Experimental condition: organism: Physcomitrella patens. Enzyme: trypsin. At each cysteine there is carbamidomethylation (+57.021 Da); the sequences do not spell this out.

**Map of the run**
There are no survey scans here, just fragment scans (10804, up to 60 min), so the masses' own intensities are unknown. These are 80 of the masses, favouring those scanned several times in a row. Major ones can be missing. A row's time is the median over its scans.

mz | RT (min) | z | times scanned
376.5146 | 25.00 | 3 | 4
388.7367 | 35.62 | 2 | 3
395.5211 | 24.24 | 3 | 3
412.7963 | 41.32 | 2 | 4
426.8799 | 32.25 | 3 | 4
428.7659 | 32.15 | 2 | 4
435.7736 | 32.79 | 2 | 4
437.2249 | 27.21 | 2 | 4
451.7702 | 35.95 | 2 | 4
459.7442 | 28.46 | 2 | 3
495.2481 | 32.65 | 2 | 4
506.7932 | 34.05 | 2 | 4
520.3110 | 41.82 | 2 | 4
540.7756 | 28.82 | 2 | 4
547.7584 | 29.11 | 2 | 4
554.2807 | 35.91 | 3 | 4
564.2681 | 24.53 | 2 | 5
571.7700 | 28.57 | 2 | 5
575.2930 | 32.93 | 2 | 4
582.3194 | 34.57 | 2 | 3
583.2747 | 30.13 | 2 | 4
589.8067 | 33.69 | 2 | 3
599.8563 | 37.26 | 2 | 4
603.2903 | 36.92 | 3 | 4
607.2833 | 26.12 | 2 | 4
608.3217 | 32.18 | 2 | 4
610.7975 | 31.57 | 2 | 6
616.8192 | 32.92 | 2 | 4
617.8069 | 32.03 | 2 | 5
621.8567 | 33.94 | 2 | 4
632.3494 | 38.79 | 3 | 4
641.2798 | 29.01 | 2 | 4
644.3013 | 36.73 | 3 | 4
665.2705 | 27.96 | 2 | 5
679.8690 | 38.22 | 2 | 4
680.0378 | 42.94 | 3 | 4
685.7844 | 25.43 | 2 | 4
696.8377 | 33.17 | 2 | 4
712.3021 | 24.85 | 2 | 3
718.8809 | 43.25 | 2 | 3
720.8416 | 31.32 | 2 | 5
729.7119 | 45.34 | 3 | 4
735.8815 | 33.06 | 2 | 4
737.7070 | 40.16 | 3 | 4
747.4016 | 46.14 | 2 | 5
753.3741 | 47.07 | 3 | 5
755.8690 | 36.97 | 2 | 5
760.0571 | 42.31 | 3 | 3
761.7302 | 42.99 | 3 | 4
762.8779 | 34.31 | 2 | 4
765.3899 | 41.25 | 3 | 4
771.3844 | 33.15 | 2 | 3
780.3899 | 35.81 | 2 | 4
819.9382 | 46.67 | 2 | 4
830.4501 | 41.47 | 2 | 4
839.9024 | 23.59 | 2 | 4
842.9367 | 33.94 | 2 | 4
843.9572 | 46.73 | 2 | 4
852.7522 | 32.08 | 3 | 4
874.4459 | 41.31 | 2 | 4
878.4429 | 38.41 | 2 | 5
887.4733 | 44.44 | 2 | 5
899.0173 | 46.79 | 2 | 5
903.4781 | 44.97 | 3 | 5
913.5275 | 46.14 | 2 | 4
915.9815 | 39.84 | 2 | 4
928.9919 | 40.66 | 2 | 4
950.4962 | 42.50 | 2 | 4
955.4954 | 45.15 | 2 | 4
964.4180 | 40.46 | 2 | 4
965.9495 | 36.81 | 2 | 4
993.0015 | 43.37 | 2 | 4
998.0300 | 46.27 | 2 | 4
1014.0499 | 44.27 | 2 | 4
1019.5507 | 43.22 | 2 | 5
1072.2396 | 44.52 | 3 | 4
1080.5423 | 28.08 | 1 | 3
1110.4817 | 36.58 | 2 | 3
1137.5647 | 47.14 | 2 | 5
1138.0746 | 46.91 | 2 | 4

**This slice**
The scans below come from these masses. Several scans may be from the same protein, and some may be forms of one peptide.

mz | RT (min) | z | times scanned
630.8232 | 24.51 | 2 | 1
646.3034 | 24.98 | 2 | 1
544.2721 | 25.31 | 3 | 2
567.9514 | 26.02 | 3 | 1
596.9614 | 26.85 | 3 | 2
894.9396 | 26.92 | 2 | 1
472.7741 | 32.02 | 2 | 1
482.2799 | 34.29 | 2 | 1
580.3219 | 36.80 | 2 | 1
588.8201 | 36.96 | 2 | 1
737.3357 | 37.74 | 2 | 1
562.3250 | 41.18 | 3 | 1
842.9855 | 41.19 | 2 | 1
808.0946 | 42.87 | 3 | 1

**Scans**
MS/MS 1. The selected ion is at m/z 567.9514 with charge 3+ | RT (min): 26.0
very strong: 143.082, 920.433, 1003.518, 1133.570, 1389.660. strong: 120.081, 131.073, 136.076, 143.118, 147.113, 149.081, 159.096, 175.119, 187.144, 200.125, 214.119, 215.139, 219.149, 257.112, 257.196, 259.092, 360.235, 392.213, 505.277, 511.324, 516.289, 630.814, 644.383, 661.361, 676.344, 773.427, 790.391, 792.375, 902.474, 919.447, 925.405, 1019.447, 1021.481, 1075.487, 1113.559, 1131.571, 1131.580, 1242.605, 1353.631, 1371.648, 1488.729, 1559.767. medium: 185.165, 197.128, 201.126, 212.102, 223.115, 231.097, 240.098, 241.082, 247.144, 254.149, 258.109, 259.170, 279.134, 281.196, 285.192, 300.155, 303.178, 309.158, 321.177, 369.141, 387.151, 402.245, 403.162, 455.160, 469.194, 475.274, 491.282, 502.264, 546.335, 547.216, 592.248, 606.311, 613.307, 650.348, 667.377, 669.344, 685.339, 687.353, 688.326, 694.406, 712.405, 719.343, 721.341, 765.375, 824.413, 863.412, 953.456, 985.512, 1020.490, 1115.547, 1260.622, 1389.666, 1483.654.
Ranking:
  AAAVEEQTEEKNVQR, 0.99
Protein: Large ribosomal subunit protein uL5c (PHYPA_002810, A0A2K1L1W3, Physcomitrium patens)
Peak assignments: 175.119 y1; 303.178 y2; 402.245 y3; 516.289 y4; 644.383 y5; 773.427 y6; 902.474 y7; 1003.518 y8; 502.264 y8 2+; 1131.580 y9; 1260.622 y10; 630.814 y10 2+; 1389.660 y11; 1488.729 y12; 1559.767 y13; 143.082 b2; 214.119 b3; 985.512 y8-H2O; 1113.559 y9-H2O; 1242.605 y10-H2O; 1371.648 y11-H2O; 300.155 internal-AVE; 369.141 internal-EEQ-H2O; 387.151 internal-EEQ

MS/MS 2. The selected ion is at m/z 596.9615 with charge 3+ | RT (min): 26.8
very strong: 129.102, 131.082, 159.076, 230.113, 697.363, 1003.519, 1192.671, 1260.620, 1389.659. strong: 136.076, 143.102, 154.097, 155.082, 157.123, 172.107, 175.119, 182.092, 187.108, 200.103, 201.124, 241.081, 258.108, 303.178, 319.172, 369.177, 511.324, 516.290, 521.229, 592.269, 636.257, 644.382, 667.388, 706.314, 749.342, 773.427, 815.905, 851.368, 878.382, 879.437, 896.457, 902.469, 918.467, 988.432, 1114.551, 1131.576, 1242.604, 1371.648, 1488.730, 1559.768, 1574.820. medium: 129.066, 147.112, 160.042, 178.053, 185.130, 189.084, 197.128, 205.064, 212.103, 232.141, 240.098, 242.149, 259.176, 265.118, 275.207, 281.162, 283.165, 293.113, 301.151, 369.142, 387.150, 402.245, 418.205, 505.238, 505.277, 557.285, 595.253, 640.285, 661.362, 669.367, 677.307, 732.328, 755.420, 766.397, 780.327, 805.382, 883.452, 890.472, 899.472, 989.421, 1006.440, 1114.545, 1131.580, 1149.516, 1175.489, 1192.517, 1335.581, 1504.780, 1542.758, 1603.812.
Against scan 1, this peptide measures about 87.03 Da heavier. Shared peaks include scan 1's y6, y7, y8, y9, y10, y11, y12 and y13. Shifted by that mass: scan 1's b2 to 230.113 (b3 here), b3 to 301.151 (b4 here).
Ranking:
  SAAAVEEQTEEKNVQR, 0.99
Protein: Large ribosomal subunit protein uL5c (PHYPA_002810, A0A2K1L1W3, Physcomitrium patens)
Peak assignments: 175.119 y1; 303.178 y2; 402.245 y3; 516.290 y4; 644.382 y5; 773.427 y6; 902.469 y7; 1003.519 y8; 1131.576 y9; 1260.620 y10; 1389.659 y11; 1488.730 y12; 1559.768 y13; 815.905 y14 2+; 159.076 b2; 230.113 b3; 301.151 b4; 755.420 y6-H2O; 1114.551 y9-NH3; 557.285 y9-H2O 2+; 1242.604 y10-H2O; 1371.648 y11-H2O; 212.103 b3-H2O; 131.082 a2; 240.098 internal-EQ-H2O; 242.149 internal-AAV; 258.108 internal-EQ; 369.142 internal-EEQ-H2O; 387.150 internal-EEQ

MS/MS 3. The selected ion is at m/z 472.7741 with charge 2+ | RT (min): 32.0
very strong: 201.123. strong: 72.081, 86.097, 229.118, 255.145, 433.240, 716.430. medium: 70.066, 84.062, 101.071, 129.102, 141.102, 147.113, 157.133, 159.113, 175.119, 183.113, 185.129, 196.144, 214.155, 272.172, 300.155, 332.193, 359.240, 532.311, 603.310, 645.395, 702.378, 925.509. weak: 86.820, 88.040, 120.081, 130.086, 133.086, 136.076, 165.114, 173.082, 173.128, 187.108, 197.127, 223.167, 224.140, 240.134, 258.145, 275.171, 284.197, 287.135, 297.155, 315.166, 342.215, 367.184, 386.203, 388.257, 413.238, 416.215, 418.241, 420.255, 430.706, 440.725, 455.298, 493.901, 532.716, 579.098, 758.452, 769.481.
Ranking:
  DIALVTGQK, 0.99
Protein: a variant or close relative of Large ribosomal subunit protein uL5c (PHYPA_002810, A0A2K1L1W3, Physcomitrium patens)
Peak assignments: 147.113 y1; 275.171 y2; 332.193 y3; 433.240 y4; 532.311 y5; 645.395 y6; 716.430 y7; 229.118 b2; 300.155 b3; 413.238 b4; 129.102 y1-H2O; 130.086 y1-NH3; 258.145 y2-NH3; 315.166 y3-NH3; 416.215 y4-NH3; 88.040 a1; 201.123 a2; 157.133 internal-IA-CO; 185.129 internal-IA; 284.197 internal-ALV; 287.135 internal-TGQ; 386.203 internal-VTGQ; 72.081 Imm-V; 86.097 Imm-L/I; 101.071 Imm-Q

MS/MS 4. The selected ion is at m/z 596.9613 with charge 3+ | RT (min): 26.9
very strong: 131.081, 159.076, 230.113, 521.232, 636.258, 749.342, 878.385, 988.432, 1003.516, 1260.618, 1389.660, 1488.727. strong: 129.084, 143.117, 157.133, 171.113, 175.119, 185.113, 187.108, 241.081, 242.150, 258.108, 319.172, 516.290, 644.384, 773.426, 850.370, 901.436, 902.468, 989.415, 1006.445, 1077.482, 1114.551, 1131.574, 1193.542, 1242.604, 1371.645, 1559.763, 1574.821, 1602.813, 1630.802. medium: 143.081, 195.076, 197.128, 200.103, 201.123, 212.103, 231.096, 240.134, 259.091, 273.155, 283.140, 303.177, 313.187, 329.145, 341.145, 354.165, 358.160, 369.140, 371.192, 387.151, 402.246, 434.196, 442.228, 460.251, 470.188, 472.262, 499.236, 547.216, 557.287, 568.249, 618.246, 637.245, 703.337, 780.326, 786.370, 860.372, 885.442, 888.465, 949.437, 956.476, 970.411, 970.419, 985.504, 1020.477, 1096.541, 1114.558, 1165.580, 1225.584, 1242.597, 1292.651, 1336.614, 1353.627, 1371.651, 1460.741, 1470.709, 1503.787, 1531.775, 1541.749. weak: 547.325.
The same precursor as scan 2 and at about the same time. Shared peaks include that scan's y6, y7, y8, y9, y10, y11, y12 and y13.
Ranking:
  SAAAVEEQTEEKNVQR, 0.99
Protein: Large ribosomal subunit protein uL5c (PHYPA_002810, A0A2K1L1W3, Physcomitrium patens)
Peak assignments: 175.119 y1; 303.177 y2; 402.246 y3; 516.290 y4; 644.384 y5; 773.426 y6; 902.468 y7; 1003.516 y8; 1131.574 y9; 1260.618 y10; 1389.660 y11; 1488.727 y12; 1559.763 y13; 1630.802 y14; 159.076 b2; 230.113 b3; 885.442 y7-NH3; 985.504 y8-H2O; 1114.551 y9-NH3; 557.287 y9-H2O 2+; 1242.604 y10-H2O; 1371.651 y11-H2O; 1470.709 y12-H2O; 1541.749 y13-H2O; 212.103 b3-H2O; 283.140 b4-H2O; 131.081 a2; 143.081 internal-AA; 143.117 internal-AV-CO; 171.113 internal-AV; 231.096 internal-TE; 241.081 internal-EE-H2O; 242.150 internal-AAV; 258.108 internal-EQ; 259.091 internal-EE; 313.187 internal-AAAV; 358.160 internal-VEE; 369.140 internal-EEQ-H2O; 371.192 internal-AAVE; 387.151 internal-EEQ

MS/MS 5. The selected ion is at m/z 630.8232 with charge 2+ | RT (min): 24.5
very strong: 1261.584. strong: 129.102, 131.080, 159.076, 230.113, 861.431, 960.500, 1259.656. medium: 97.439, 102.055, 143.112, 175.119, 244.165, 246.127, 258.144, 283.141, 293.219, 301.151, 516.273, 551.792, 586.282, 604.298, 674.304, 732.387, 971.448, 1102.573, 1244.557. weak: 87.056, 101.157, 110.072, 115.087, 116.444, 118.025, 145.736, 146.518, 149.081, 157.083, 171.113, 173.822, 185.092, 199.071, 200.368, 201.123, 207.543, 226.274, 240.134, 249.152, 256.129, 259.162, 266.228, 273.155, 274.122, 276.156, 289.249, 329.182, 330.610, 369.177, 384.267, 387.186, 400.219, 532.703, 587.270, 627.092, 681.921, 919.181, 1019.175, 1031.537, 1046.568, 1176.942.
Ranking:
  SAAAVEKQAEEK, 0.99
Protein: a variant or close relative of Large ribosomal subunit protein uL5c (PHYPA_002810, A0A2K1L1W3, Physcomitrium patens)
Peak assignments: 276.156 y2; 604.298 y5; 732.387 y6; 861.431 y7; 960.500 y8; 1031.537 y9; 516.273 y9 2+; 1102.573 y10; 551.792 y10 2+; 159.076 b2; 230.113 b3; 301.151 b4; 400.219 b5; 329.182 b7 2+; 129.102 y1-H2O; 258.144 y2-H2O; 387.186 y3-H2O; 586.282 y5-H2O; 587.270 y5-NH3; 283.141 b4-H2O; 131.080 a2; 273.155 a4; 102.055 Imm-E

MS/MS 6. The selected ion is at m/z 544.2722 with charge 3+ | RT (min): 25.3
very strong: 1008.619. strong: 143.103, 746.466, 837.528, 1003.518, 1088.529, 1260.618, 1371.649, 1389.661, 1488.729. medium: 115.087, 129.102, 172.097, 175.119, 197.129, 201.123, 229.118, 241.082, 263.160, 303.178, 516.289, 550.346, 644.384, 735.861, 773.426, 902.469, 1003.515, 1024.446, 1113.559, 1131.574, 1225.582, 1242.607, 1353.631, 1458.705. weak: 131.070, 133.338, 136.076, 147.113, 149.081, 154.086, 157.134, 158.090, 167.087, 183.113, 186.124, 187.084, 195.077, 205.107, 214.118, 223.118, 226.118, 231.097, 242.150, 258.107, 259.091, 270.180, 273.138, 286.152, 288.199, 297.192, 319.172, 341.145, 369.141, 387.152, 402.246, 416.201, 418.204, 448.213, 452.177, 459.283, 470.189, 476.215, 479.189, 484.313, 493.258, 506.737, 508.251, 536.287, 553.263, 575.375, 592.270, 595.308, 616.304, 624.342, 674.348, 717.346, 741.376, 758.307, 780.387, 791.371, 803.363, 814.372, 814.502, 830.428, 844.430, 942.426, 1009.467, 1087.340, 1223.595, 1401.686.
Compared with scan 1, this peptide measures about 71.04 Da lighter. Recurring here: scan 1's y5, y6, y7, y8, y9, y10, y11 and y12.
Ranking:
  AAVEEQTEEKNVQR, 0.99
Protein: Large ribosomal subunit protein uL5c (PHYPA_002810, A0A2K1L1W3, Physcomitrium patens)
Peak assignments: 175.119 y1; 303.178 y2; 402.246 y3; 516.289 y4; 644.384 y5; 773.426 y6; 902.469 y7; 1003.518 y8; 1131.574 y9; 1260.618 y10; 1389.661 y11; 1488.729 y12; 780.387 y13 2+; 242.150 b3; 286.152 y2-NH3; 493.258 y8-H2O 2+; 1113.559 y9-H2O; 1242.607 y10-H2O; 1371.649 y11-H2O; 735.861 y12-H2O 2+; 115.087 a2; 369.141 internal-EEQ-H2O; 387.152 internal-EEQ

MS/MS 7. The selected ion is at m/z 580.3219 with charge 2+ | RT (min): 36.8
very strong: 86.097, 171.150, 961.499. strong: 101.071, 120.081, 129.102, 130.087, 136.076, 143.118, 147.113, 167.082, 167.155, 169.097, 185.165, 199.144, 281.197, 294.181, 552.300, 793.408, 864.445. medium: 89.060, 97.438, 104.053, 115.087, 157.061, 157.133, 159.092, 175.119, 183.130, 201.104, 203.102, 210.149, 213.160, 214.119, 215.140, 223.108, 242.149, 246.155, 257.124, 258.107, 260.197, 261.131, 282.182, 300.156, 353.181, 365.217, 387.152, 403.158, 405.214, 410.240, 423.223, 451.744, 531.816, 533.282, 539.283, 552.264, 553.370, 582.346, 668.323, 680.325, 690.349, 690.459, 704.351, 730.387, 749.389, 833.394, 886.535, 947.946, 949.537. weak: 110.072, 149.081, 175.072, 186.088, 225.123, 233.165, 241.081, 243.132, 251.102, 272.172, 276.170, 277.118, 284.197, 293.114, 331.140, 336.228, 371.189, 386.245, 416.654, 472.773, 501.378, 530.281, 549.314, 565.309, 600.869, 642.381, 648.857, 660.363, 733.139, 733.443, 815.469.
Ranking:
  VVPALQEEFK, 0.99
Protein: Large ribosomal subunit protein uL5c (PHYPA_002810, A0A2K1L1W3, Physcomitrium patens)
Peak assignments: 147.113 y1; 294.181 y2; 423.223 y3; 552.264 y4; 680.325 y5; 793.408 y6; 864.445 y7; 961.499 y8; 199.144 b2; 129.102 y1-H2O; 130.087 y1-NH3; 276.170 y2-H2O; 405.214 y3-H2O; 171.150 a2; 169.097 internal-PA; 242.149 internal-LQ; 258.107 internal-QE; 277.118 internal-EF; 282.182 internal-PAL; 353.181 internal-LQE-H2O; 371.189 internal-LQE; 387.152 internal-QEE; 410.240 internal-PALQ; 539.283 internal-PALQE; 668.323 internal-PALQEE; 86.097 Imm-L/I; 101.071 Imm-Q; 120.081 Imm-F

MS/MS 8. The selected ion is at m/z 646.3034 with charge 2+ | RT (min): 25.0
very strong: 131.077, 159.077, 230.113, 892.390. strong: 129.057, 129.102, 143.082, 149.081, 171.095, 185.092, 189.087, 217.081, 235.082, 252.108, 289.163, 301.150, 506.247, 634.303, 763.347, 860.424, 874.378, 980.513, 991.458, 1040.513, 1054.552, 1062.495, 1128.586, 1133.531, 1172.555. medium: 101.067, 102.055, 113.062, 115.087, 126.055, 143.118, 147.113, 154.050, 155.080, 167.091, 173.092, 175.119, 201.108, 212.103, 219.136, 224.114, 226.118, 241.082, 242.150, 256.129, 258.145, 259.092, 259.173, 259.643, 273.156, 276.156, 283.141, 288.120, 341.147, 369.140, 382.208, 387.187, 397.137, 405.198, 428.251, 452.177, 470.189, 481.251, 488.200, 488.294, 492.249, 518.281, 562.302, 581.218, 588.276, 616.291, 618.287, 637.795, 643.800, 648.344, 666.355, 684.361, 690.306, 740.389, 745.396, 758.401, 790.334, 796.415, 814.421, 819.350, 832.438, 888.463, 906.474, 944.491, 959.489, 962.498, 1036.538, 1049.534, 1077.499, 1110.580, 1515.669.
Against scan 4, this peptide measures about 497.27 Da lighter. The peaks in common include scan 4's b2 and b3. Shifted by that mass: that scan's y5 to 147.113 (y1 here), y6 to 276.156 (y2 here), y7 to 405.198 (y3 here), y8 to 506.247 (y4 here), y9 to 634.303 (y5 here).
Ranking:
  SAAAVEEQTEEK, 0.99
Protein: Large ribosomal subunit protein uL5c (PHYPA_002810, A0A2K1L1W3, Physcomitrium patens)
Peak assignments: 147.113 y1; 276.156 y2; 405.198 y3; 506.247 y4; 634.303 y5; 763.347 y6; 892.390 y7; 991.458 y8; 1062.495 y9; 1133.531 y10; 159.077 b2; 230.113 b3; 301.150 b4; 129.102 y1-H2O; 258.145 y2-H2O; 387.187 y3-H2O; 616.291 y5-H2O; 874.378 y7-H2O; 212.103 b3-H2O; 283.141 b4-H2O; 382.208 b5-H2O; 273.156 a4; 637.795 p-NH3 2+; 242.150 internal-AAV; 488.200 internal-EEQT; 102.055 Imm-E

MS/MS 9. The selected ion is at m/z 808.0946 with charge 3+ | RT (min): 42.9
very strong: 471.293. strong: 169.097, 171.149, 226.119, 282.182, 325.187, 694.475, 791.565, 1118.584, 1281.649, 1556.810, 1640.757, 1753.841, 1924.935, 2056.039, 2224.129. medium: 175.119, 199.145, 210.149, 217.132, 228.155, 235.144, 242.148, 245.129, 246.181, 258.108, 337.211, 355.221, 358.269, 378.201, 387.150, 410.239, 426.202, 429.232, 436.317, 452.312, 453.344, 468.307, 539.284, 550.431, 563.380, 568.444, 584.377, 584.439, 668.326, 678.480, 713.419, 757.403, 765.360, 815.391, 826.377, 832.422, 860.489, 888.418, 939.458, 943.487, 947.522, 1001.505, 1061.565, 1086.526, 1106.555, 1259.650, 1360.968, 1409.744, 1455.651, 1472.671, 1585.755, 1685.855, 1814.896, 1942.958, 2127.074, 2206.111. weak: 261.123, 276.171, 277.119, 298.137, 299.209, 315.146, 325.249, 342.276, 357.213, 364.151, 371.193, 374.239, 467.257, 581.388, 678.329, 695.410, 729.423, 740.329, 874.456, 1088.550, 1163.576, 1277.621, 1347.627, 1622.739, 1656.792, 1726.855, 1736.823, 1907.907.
Compared with scan 7, the neutral mass is about 1262.63 Da heavier. Recurring here: scan 7's b2. Moved by the same mass: scan 7's y1 to 1409.744 (y12 here), y2 to 1556.810 (y13 here), y3 to 1685.855 (y14 here), y4 to 1814.896 (y15 here), y5 to 1942.958 (y16 here).
Ranking:
  VVPALQEEFKYGNSFEIPQVK, 0.99
Protein: Large ribosomal subunit protein uL5c (PHYPA_002810, A0A2K1L1W3, Physcomitrium patens)
Peak assignments: 246.181 y2; 374.239 y3; 471.293 y4; 584.377 y5; 713.419 y6; 357.213 y6 2+; 860.489 y7; 947.522 y8; 1061.565 y9; 1118.584 y10; 1281.649 y11; 1409.744 y12; 1556.810 y13; 1685.855 y14; 1814.896 y15; 1942.958 y16; 2056.039 y17; 2127.074 y18; 2224.129 y19; 199.145 b2; 695.410 y6-H2O; 1924.935 y16-H2O; 2206.111 y19-H2O; 171.149 a2; 169.097 internal-PA; 226.119 internal-PQ; 242.148 internal-LQ; 258.108 internal-QE; 276.171 internal-FK; 277.119 internal-EF; 282.182 internal-PAL; 325.187 internal-PQV; 364.151 internal-SFE; 371.193 internal-LQE; 387.150 internal-QEE; 410.239 internal-PALQ; 539.284 internal-PALQE; 668.326 internal-PALQEE

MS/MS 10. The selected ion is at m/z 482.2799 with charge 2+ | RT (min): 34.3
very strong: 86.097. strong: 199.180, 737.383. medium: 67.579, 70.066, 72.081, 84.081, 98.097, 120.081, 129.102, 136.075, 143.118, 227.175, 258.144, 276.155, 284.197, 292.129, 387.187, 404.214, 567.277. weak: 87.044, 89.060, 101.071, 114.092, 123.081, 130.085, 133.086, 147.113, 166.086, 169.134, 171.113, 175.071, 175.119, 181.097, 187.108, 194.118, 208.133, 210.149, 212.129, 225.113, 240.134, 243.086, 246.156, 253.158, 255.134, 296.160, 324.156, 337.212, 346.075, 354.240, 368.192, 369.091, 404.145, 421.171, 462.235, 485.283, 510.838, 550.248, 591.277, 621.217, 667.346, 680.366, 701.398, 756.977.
Ranking:
  LLGIYQEK, 0.99
Protein: Large ribosomal subunit protein uL5c (PHYPA_002810, A0A2K1L1W3, Physcomitrium patens)
Peak assignments: 147.113 y1; 276.155 y2; 404.214 y3; 567.277 y4; 680.366 y5; 737.383 y6; 227.175 b2; 284.197 b3; 129.102 y1-H2O; 130.085 y1-NH3; 258.144 y2-H2O; 387.187 y3-NH3; 550.248 y4-NH3; 199.180 a2; 143.118 internal-LG-CO; 171.113 internal-LG; 292.129 internal-YQ; 421.171 internal-YQE; 462.235 internal-GIYQ; 84.081 Imm-K-NH3; 86.097 Imm-L/I; 101.071 Imm-Q; 136.075 Imm-Y

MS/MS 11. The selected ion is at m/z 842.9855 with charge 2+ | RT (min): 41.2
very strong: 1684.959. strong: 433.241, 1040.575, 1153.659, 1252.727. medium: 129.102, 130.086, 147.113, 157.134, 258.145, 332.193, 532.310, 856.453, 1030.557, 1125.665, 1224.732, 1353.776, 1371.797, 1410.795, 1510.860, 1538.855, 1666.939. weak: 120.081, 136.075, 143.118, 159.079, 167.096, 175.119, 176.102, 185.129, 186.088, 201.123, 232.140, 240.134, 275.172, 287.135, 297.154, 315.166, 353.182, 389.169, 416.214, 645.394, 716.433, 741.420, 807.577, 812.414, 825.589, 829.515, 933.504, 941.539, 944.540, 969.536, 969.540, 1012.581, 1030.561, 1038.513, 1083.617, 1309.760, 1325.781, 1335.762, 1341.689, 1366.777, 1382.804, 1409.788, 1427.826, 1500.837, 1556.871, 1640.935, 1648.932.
Against scan 3, the neutral mass is about 740.42 Da heavier. Shared peaks include that scan's y1, y2, y3, y4, y5, y6 and y7. Shifted by that mass: that scan's b2 to 969.536 (b9 here), b3 to 1040.575 (b10 here), b4 to 1153.659 (b11 here).
Ranking:
  ALEGTIRDIALVTGQK, 0.99
Protein: a variant or close relative of Large ribosomal subunit protein uL5c (PHYPA_002810, A0A2K1L1W3, Physcomitrium patens)
Peak assignments: 147.113 y1; 275.172 y2; 332.193 y3; 433.241 y4; 532.310 y5; 645.394 y6; 716.433 y7; 829.515 y8; 944.540 y9; 1371.797 y13; 1500.837 y14; 185.129 b2; 741.420 b7; 856.453 b8; 969.536 b9; 1040.575 b10; 1153.659 b11; 1252.727 b12; 1353.776 b13; 1410.795 b14; 1538.855 b15; 129.102 y1-H2O; 130.086 y1-NH3; 258.145 y2-NH3; 315.166 y3-NH3; 416.214 y4-NH3; 1083.617 y10-NH3; 353.182 b4-H2O; 1335.762 b13-H2O; 157.134 a2; 941.539 a9; 1012.581 a10; 1125.665 a11; 1224.732 a12; 1325.781 a13; 1382.804 a14; 1510.860 a15; 1684.959 p; 186.088 internal-GQ; 201.123 internal-VT; 287.135 internal-TGQ

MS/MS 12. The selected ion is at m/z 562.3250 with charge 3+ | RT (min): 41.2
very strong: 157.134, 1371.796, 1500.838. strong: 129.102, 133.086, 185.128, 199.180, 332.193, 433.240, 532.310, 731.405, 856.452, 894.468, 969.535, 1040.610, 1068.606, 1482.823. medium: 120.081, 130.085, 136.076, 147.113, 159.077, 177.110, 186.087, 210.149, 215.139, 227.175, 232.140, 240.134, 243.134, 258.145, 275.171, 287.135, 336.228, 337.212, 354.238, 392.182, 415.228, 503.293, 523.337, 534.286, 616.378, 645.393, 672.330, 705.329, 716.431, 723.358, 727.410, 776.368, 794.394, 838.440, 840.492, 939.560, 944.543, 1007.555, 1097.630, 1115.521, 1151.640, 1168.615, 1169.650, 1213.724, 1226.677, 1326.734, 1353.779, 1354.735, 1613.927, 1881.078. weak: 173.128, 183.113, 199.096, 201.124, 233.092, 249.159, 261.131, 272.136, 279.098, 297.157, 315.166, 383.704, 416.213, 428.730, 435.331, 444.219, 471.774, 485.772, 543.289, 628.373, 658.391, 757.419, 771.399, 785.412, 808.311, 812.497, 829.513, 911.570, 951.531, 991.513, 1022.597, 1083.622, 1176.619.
The same neutral mass as scan 11, at another charge and at about the same time. Recurring here: scan 11's y4, y5, y6, y7, y8, y9, y13 and y14.
Ranking:
  ALEGTIRDIALVTGQK, 0.99
Protein: a variant or close relative of Large ribosomal subunit protein uL5c (PHYPA_002810, A0A2K1L1W3, Physcomitrium patens)
Peak assignments: 147.113 y1; 275.171 y2; 332.193 y3; 433.240 y4; 532.310 y5; 645.393 y6; 716.431 y7; 829.513 y8; 944.543 y9; 1213.724 y11; 1371.796 y13; 1500.838 y14; 1613.927 y15; 185.128 b2; 856.452 b8; 428.730 b8 2+; 969.535 b9; 1353.779 b13; 129.102 y1-H2O; 130.085 y1-NH3; 258.145 y2-NH3; 315.166 y3-NH3; 415.228 y4-H2O; 416.213 y4-NH3; 628.373 y6-NH3; 1083.622 y10-NH3; 1482.823 y14-H2O; 838.440 b8-H2O; 951.531 b9-H2O; 157.134 a2; 159.077 internal-GT; 173.128 internal-VT-CO; 183.113 internal-VT-H2O; 186.087 internal-GQ; 201.124 internal-VT; 215.139 internal-TI; 243.134 internal-LE; 272.136 internal-RD; 287.135 internal-TGQ
Likely co-fragmented peptide: LLYDLITNR (2+), giving 227.175 b2; 503.293 y4; 616.378 y5; 731.405 y6; 894.468 y7; 1007.555 y8

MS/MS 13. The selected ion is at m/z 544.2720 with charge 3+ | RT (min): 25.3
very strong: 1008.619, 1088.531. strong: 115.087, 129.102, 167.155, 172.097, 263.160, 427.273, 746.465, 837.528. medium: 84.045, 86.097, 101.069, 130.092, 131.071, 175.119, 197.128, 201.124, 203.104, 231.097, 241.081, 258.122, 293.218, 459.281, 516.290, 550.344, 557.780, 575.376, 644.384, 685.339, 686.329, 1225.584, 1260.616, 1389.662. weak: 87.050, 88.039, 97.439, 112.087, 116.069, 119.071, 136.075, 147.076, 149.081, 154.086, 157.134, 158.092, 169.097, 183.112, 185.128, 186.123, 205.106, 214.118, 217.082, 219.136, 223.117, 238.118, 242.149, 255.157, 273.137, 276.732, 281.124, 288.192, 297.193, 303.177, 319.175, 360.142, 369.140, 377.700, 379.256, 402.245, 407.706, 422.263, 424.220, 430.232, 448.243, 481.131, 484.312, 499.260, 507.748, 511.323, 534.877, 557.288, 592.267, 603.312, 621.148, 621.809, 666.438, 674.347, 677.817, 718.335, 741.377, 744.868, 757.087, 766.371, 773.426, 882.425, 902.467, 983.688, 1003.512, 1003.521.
The same precursor as scan 6 and at about the same time. Recurring here: scan 6's y3, y4, y5, y6, y7, y8, y10 and y11.
Ranking:
  AAVEEQTEEKNVQR, 0.90
Protein: Large ribosomal subunit protein uL5c (PHYPA_002810, A0A2K1L1W3, Physcomitrium patens)
Peak assignments: 175.119 y1; 303.177 y2; 402.245 y3; 516.290 y4; 644.384 y5; 773.426 y6; 902.467 y7; 1003.521 y8; 1260.616 y10; 1389.662 y11; 744.868 y12 2+; 242.149 b3; 158.092 y1-NH3; 499.260 y4-NH3; 557.288 y9-H2O 2+; 557.780 y9-NH3 2+; 621.809 y10-H2O 2+; 686.329 y11-H2O 2+; 115.087 a2; 84.045 Imm-E-H2O; 112.087 Imm-R-NH3

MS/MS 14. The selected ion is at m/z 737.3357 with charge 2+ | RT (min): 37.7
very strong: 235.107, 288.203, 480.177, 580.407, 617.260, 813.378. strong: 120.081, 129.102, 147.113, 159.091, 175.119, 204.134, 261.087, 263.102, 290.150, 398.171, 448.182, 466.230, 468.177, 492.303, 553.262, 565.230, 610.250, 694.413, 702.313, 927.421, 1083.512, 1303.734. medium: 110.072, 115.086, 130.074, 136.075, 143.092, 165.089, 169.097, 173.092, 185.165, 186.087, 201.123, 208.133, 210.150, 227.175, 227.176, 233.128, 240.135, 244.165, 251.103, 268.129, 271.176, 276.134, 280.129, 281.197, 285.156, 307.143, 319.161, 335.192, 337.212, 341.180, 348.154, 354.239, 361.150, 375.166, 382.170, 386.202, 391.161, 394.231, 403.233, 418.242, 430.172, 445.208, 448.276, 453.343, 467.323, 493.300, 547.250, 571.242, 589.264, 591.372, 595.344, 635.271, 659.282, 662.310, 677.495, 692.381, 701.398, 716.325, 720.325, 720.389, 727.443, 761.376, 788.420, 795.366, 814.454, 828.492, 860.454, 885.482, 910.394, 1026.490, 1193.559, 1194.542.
Ranking:
  DFQGVNPYSFDGK, 0.99
Protein: a variant or close relative of Large ribosomal subunit protein uL5c (PHYPA_002810, A0A2K1L1W3, Physcomitrium patens)
Peak assignments: 147.113 y1; 204.134 y2; 319.161 y3; 466.230 y4; 553.262 y5; 716.325 y6; 813.378 y7; 927.421 y8; 1026.490 y9; 1083.512 y10; 263.102 b2; 391.161 b3; 448.182 b4; 547.250 b5; 129.102 y1-H2O; 795.366 y7-H2O; 910.394 y8-NH3; 1193.559 y11-H2O; 1194.542 y11-NH3; 430.172 b4-H2O; 235.107 a2; 285.156 internal-QGV; 348.154 internal-PYS; 375.166 internal-NPY; 398.171 internal-YSF; 610.250 internal-PYSFD; 120.081 Imm-F; 136.075 Imm-Y

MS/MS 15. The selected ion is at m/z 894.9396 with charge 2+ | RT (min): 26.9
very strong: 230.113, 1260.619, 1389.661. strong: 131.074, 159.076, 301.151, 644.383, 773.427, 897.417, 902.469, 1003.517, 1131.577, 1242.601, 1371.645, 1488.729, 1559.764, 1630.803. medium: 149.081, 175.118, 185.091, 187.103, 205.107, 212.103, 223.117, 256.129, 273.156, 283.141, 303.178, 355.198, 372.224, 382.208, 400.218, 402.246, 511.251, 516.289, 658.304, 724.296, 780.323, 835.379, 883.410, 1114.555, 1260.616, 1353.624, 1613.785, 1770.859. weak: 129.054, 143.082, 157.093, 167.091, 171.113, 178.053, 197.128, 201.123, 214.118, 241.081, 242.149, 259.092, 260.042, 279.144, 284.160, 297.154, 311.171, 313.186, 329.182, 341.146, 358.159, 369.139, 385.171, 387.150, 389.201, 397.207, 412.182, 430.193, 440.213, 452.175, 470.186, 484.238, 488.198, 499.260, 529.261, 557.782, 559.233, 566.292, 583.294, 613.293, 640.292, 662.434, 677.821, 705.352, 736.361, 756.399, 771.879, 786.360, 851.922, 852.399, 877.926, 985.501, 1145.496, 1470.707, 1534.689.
The same neutral mass as scan 2, in a different charge state and at about the same time. Recurring here: scan 2's y6, y7, y8, y9, y10, y11, y12 and y13.
Ranking:
  SAAAVEEQTEEKNVQR, 0.99
Protein: Large ribosomal subunit protein uL5c (PHYPA_002810, A0A2K1L1W3, Physcomitrium patens)
Peak assignments: 175.118 y1; 303.178 y2; 402.246 y3; 516.289 y4; 644.383 y5; 773.427 y6; 902.469 y7; 1003.517 y8; 1131.577 y9; 566.292 y9 2+; 1260.619 y10; 1389.661 y11; 1488.729 y12; 1559.764 y13; 1630.803 y14; 159.076 b2; 230.113 b3; 301.151 b4; 400.218 b5; 529.261 b6; 658.304 b7; 786.360 b8; 1145.496 b11; 499.260 y4-NH3; 756.399 y6-NH3; 985.501 y8-H2O; 1114.555 y9-NH3; 557.782 y9-NH3 2+; 1242.601 y10-H2O; 1371.645 y11-H2O; 1470.707 y12-H2O; 736.361 y12-NH3 2+; 771.879 y13-NH3 2+; 1613.785 y14-NH3; 212.103 b3-H2O; 283.141 b4-H2O; 382.208 b5-H2O; 511.251 b6-H2O; 640.292 b7-H2O; 273.156 a4; 372.224 a5; 143.082 internal-AA; 171.113 internal-AV; 214.118 internal-NV; 241.081 internal-EE-H2O; 242.149 internal-AAV; 259.092 internal-EE; 313.186 internal-AAAV; 358.159 internal-VEE; 369.139 internal-EEQ-H2O; 387.150 internal-EEQ; 488.198 internal-EEQT

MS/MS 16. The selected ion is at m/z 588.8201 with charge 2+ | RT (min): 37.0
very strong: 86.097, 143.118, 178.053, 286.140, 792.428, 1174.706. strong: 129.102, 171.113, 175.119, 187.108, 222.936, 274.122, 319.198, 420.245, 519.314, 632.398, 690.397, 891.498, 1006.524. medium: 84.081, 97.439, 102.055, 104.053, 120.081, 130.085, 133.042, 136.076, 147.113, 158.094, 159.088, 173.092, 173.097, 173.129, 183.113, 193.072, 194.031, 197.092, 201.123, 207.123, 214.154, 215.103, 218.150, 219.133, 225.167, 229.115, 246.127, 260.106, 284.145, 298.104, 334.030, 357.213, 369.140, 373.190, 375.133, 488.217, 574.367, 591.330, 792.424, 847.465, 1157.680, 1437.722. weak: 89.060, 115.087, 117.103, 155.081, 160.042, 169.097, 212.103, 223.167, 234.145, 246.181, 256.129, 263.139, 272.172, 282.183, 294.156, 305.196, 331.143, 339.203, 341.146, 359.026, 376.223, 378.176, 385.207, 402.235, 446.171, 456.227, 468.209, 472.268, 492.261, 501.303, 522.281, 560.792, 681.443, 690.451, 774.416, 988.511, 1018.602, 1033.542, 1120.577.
Ranking:
  GLDVCIVTTAK, 0.99
Protein: a variant or close relative of Large ribosomal subunit protein uL5c (PHYPA_002810, A0A2K1L1W3, Physcomitrium patens)
Peak assignments: 147.113 y1; 218.150 y2; 319.198 y3; 420.245 y4; 519.314 y5; 632.398 y6; 792.428 y7; 891.498 y8; 1006.524 y9; 171.113 b2; 286.140 b3; 385.207 b4; 129.102 y1-H2O; 130.085 y1-NH3; 201.123 y2-NH3; 402.235 y4-H2O; 501.303 y5-H2O; 774.416 y7-H2O; 988.511 y9-H2O; 143.118 a2; 357.213 a4; 155.081 internal-TA-H2O; 173.092 internal-TA; 187.108 internal-DV-CO; 215.103 internal-DV; 246.127 internal-CI-CO; 260.106 internal-VC; 274.122 internal-CI; 373.190 internal-VCI; 375.133 internal-DVC; 488.217 internal-LDVC; 84.081 Imm-K-NH3; 86.097 Imm-L/I; 133.042 Imm-C(cam)

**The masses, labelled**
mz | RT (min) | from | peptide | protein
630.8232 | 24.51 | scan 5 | SAAAVEKQAEEK | a variant or close relative of Large ribosomal subunit protein uL5c (A0A2K1L1W3)
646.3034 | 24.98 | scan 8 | SAAAVEEQTEEK | Large ribosomal subunit protein uL5c (A0A2K1L1W3)
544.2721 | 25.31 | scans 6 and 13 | AAVEEQTEEKNVQR | Large ribosomal subunit protein uL5c (A0A2K1L1W3)
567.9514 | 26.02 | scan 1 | AAAVEEQTEEKNVQR | Large ribosomal subunit protein uL5c (A0A2K1L1W3)
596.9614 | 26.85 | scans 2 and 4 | SAAAVEEQTEEKNVQR | Large ribosomal subunit protein uL5c (A0A2K1L1W3)
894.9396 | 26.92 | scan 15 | SAAAVEEQTEEKNVQR | Large ribosomal subunit protein uL5c (A0A2K1L1W3)
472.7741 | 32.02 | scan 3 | DIALVTGQK | a variant or close relative of Large ribosomal subunit protein uL5c (A0A2K1L1W3)
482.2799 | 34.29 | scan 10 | LLGIYQEK | Large ribosomal subunit protein uL5c (A0A2K1L1W3)
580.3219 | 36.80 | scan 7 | VVPALQEEFK | Large ribosomal subunit protein uL5c (A0A2K1L1W3)
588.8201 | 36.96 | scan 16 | GLDVCIVTTAK | a variant or close relative of Large ribosomal subunit protein uL5c (A0A2K1L1W3)
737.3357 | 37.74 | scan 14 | DFQGVNPYSFDGK | a variant or close relative of Large ribosomal subunit protein uL5c (A0A2K1L1W3)
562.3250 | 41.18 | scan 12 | ALEGTIRDIALVTGQK | a variant or close relative of Large ribosomal subunit protein uL5c (A0A2K1L1W3)
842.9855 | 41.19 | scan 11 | ALEGTIRDIALVTGQK | a variant or close relative of Large ribosomal subunit protein uL5c (A0A2K1L1W3)
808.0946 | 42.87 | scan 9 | VVPALQEEFKYGNSFEIPQVK | Large ribosomal subunit protein uL5c (A0A2K1L1W3)

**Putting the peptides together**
- Scans 1, 2, 3, 4, 5, 6, 7, 8, 9, 10, 11, 12, 13, 14, 15 and 16: 12 peptides of Large ribosomal subunit protein uL5c (PHYPA_002810, A0A2K1L1W3, Physcomitrium patens) or of its close relatives.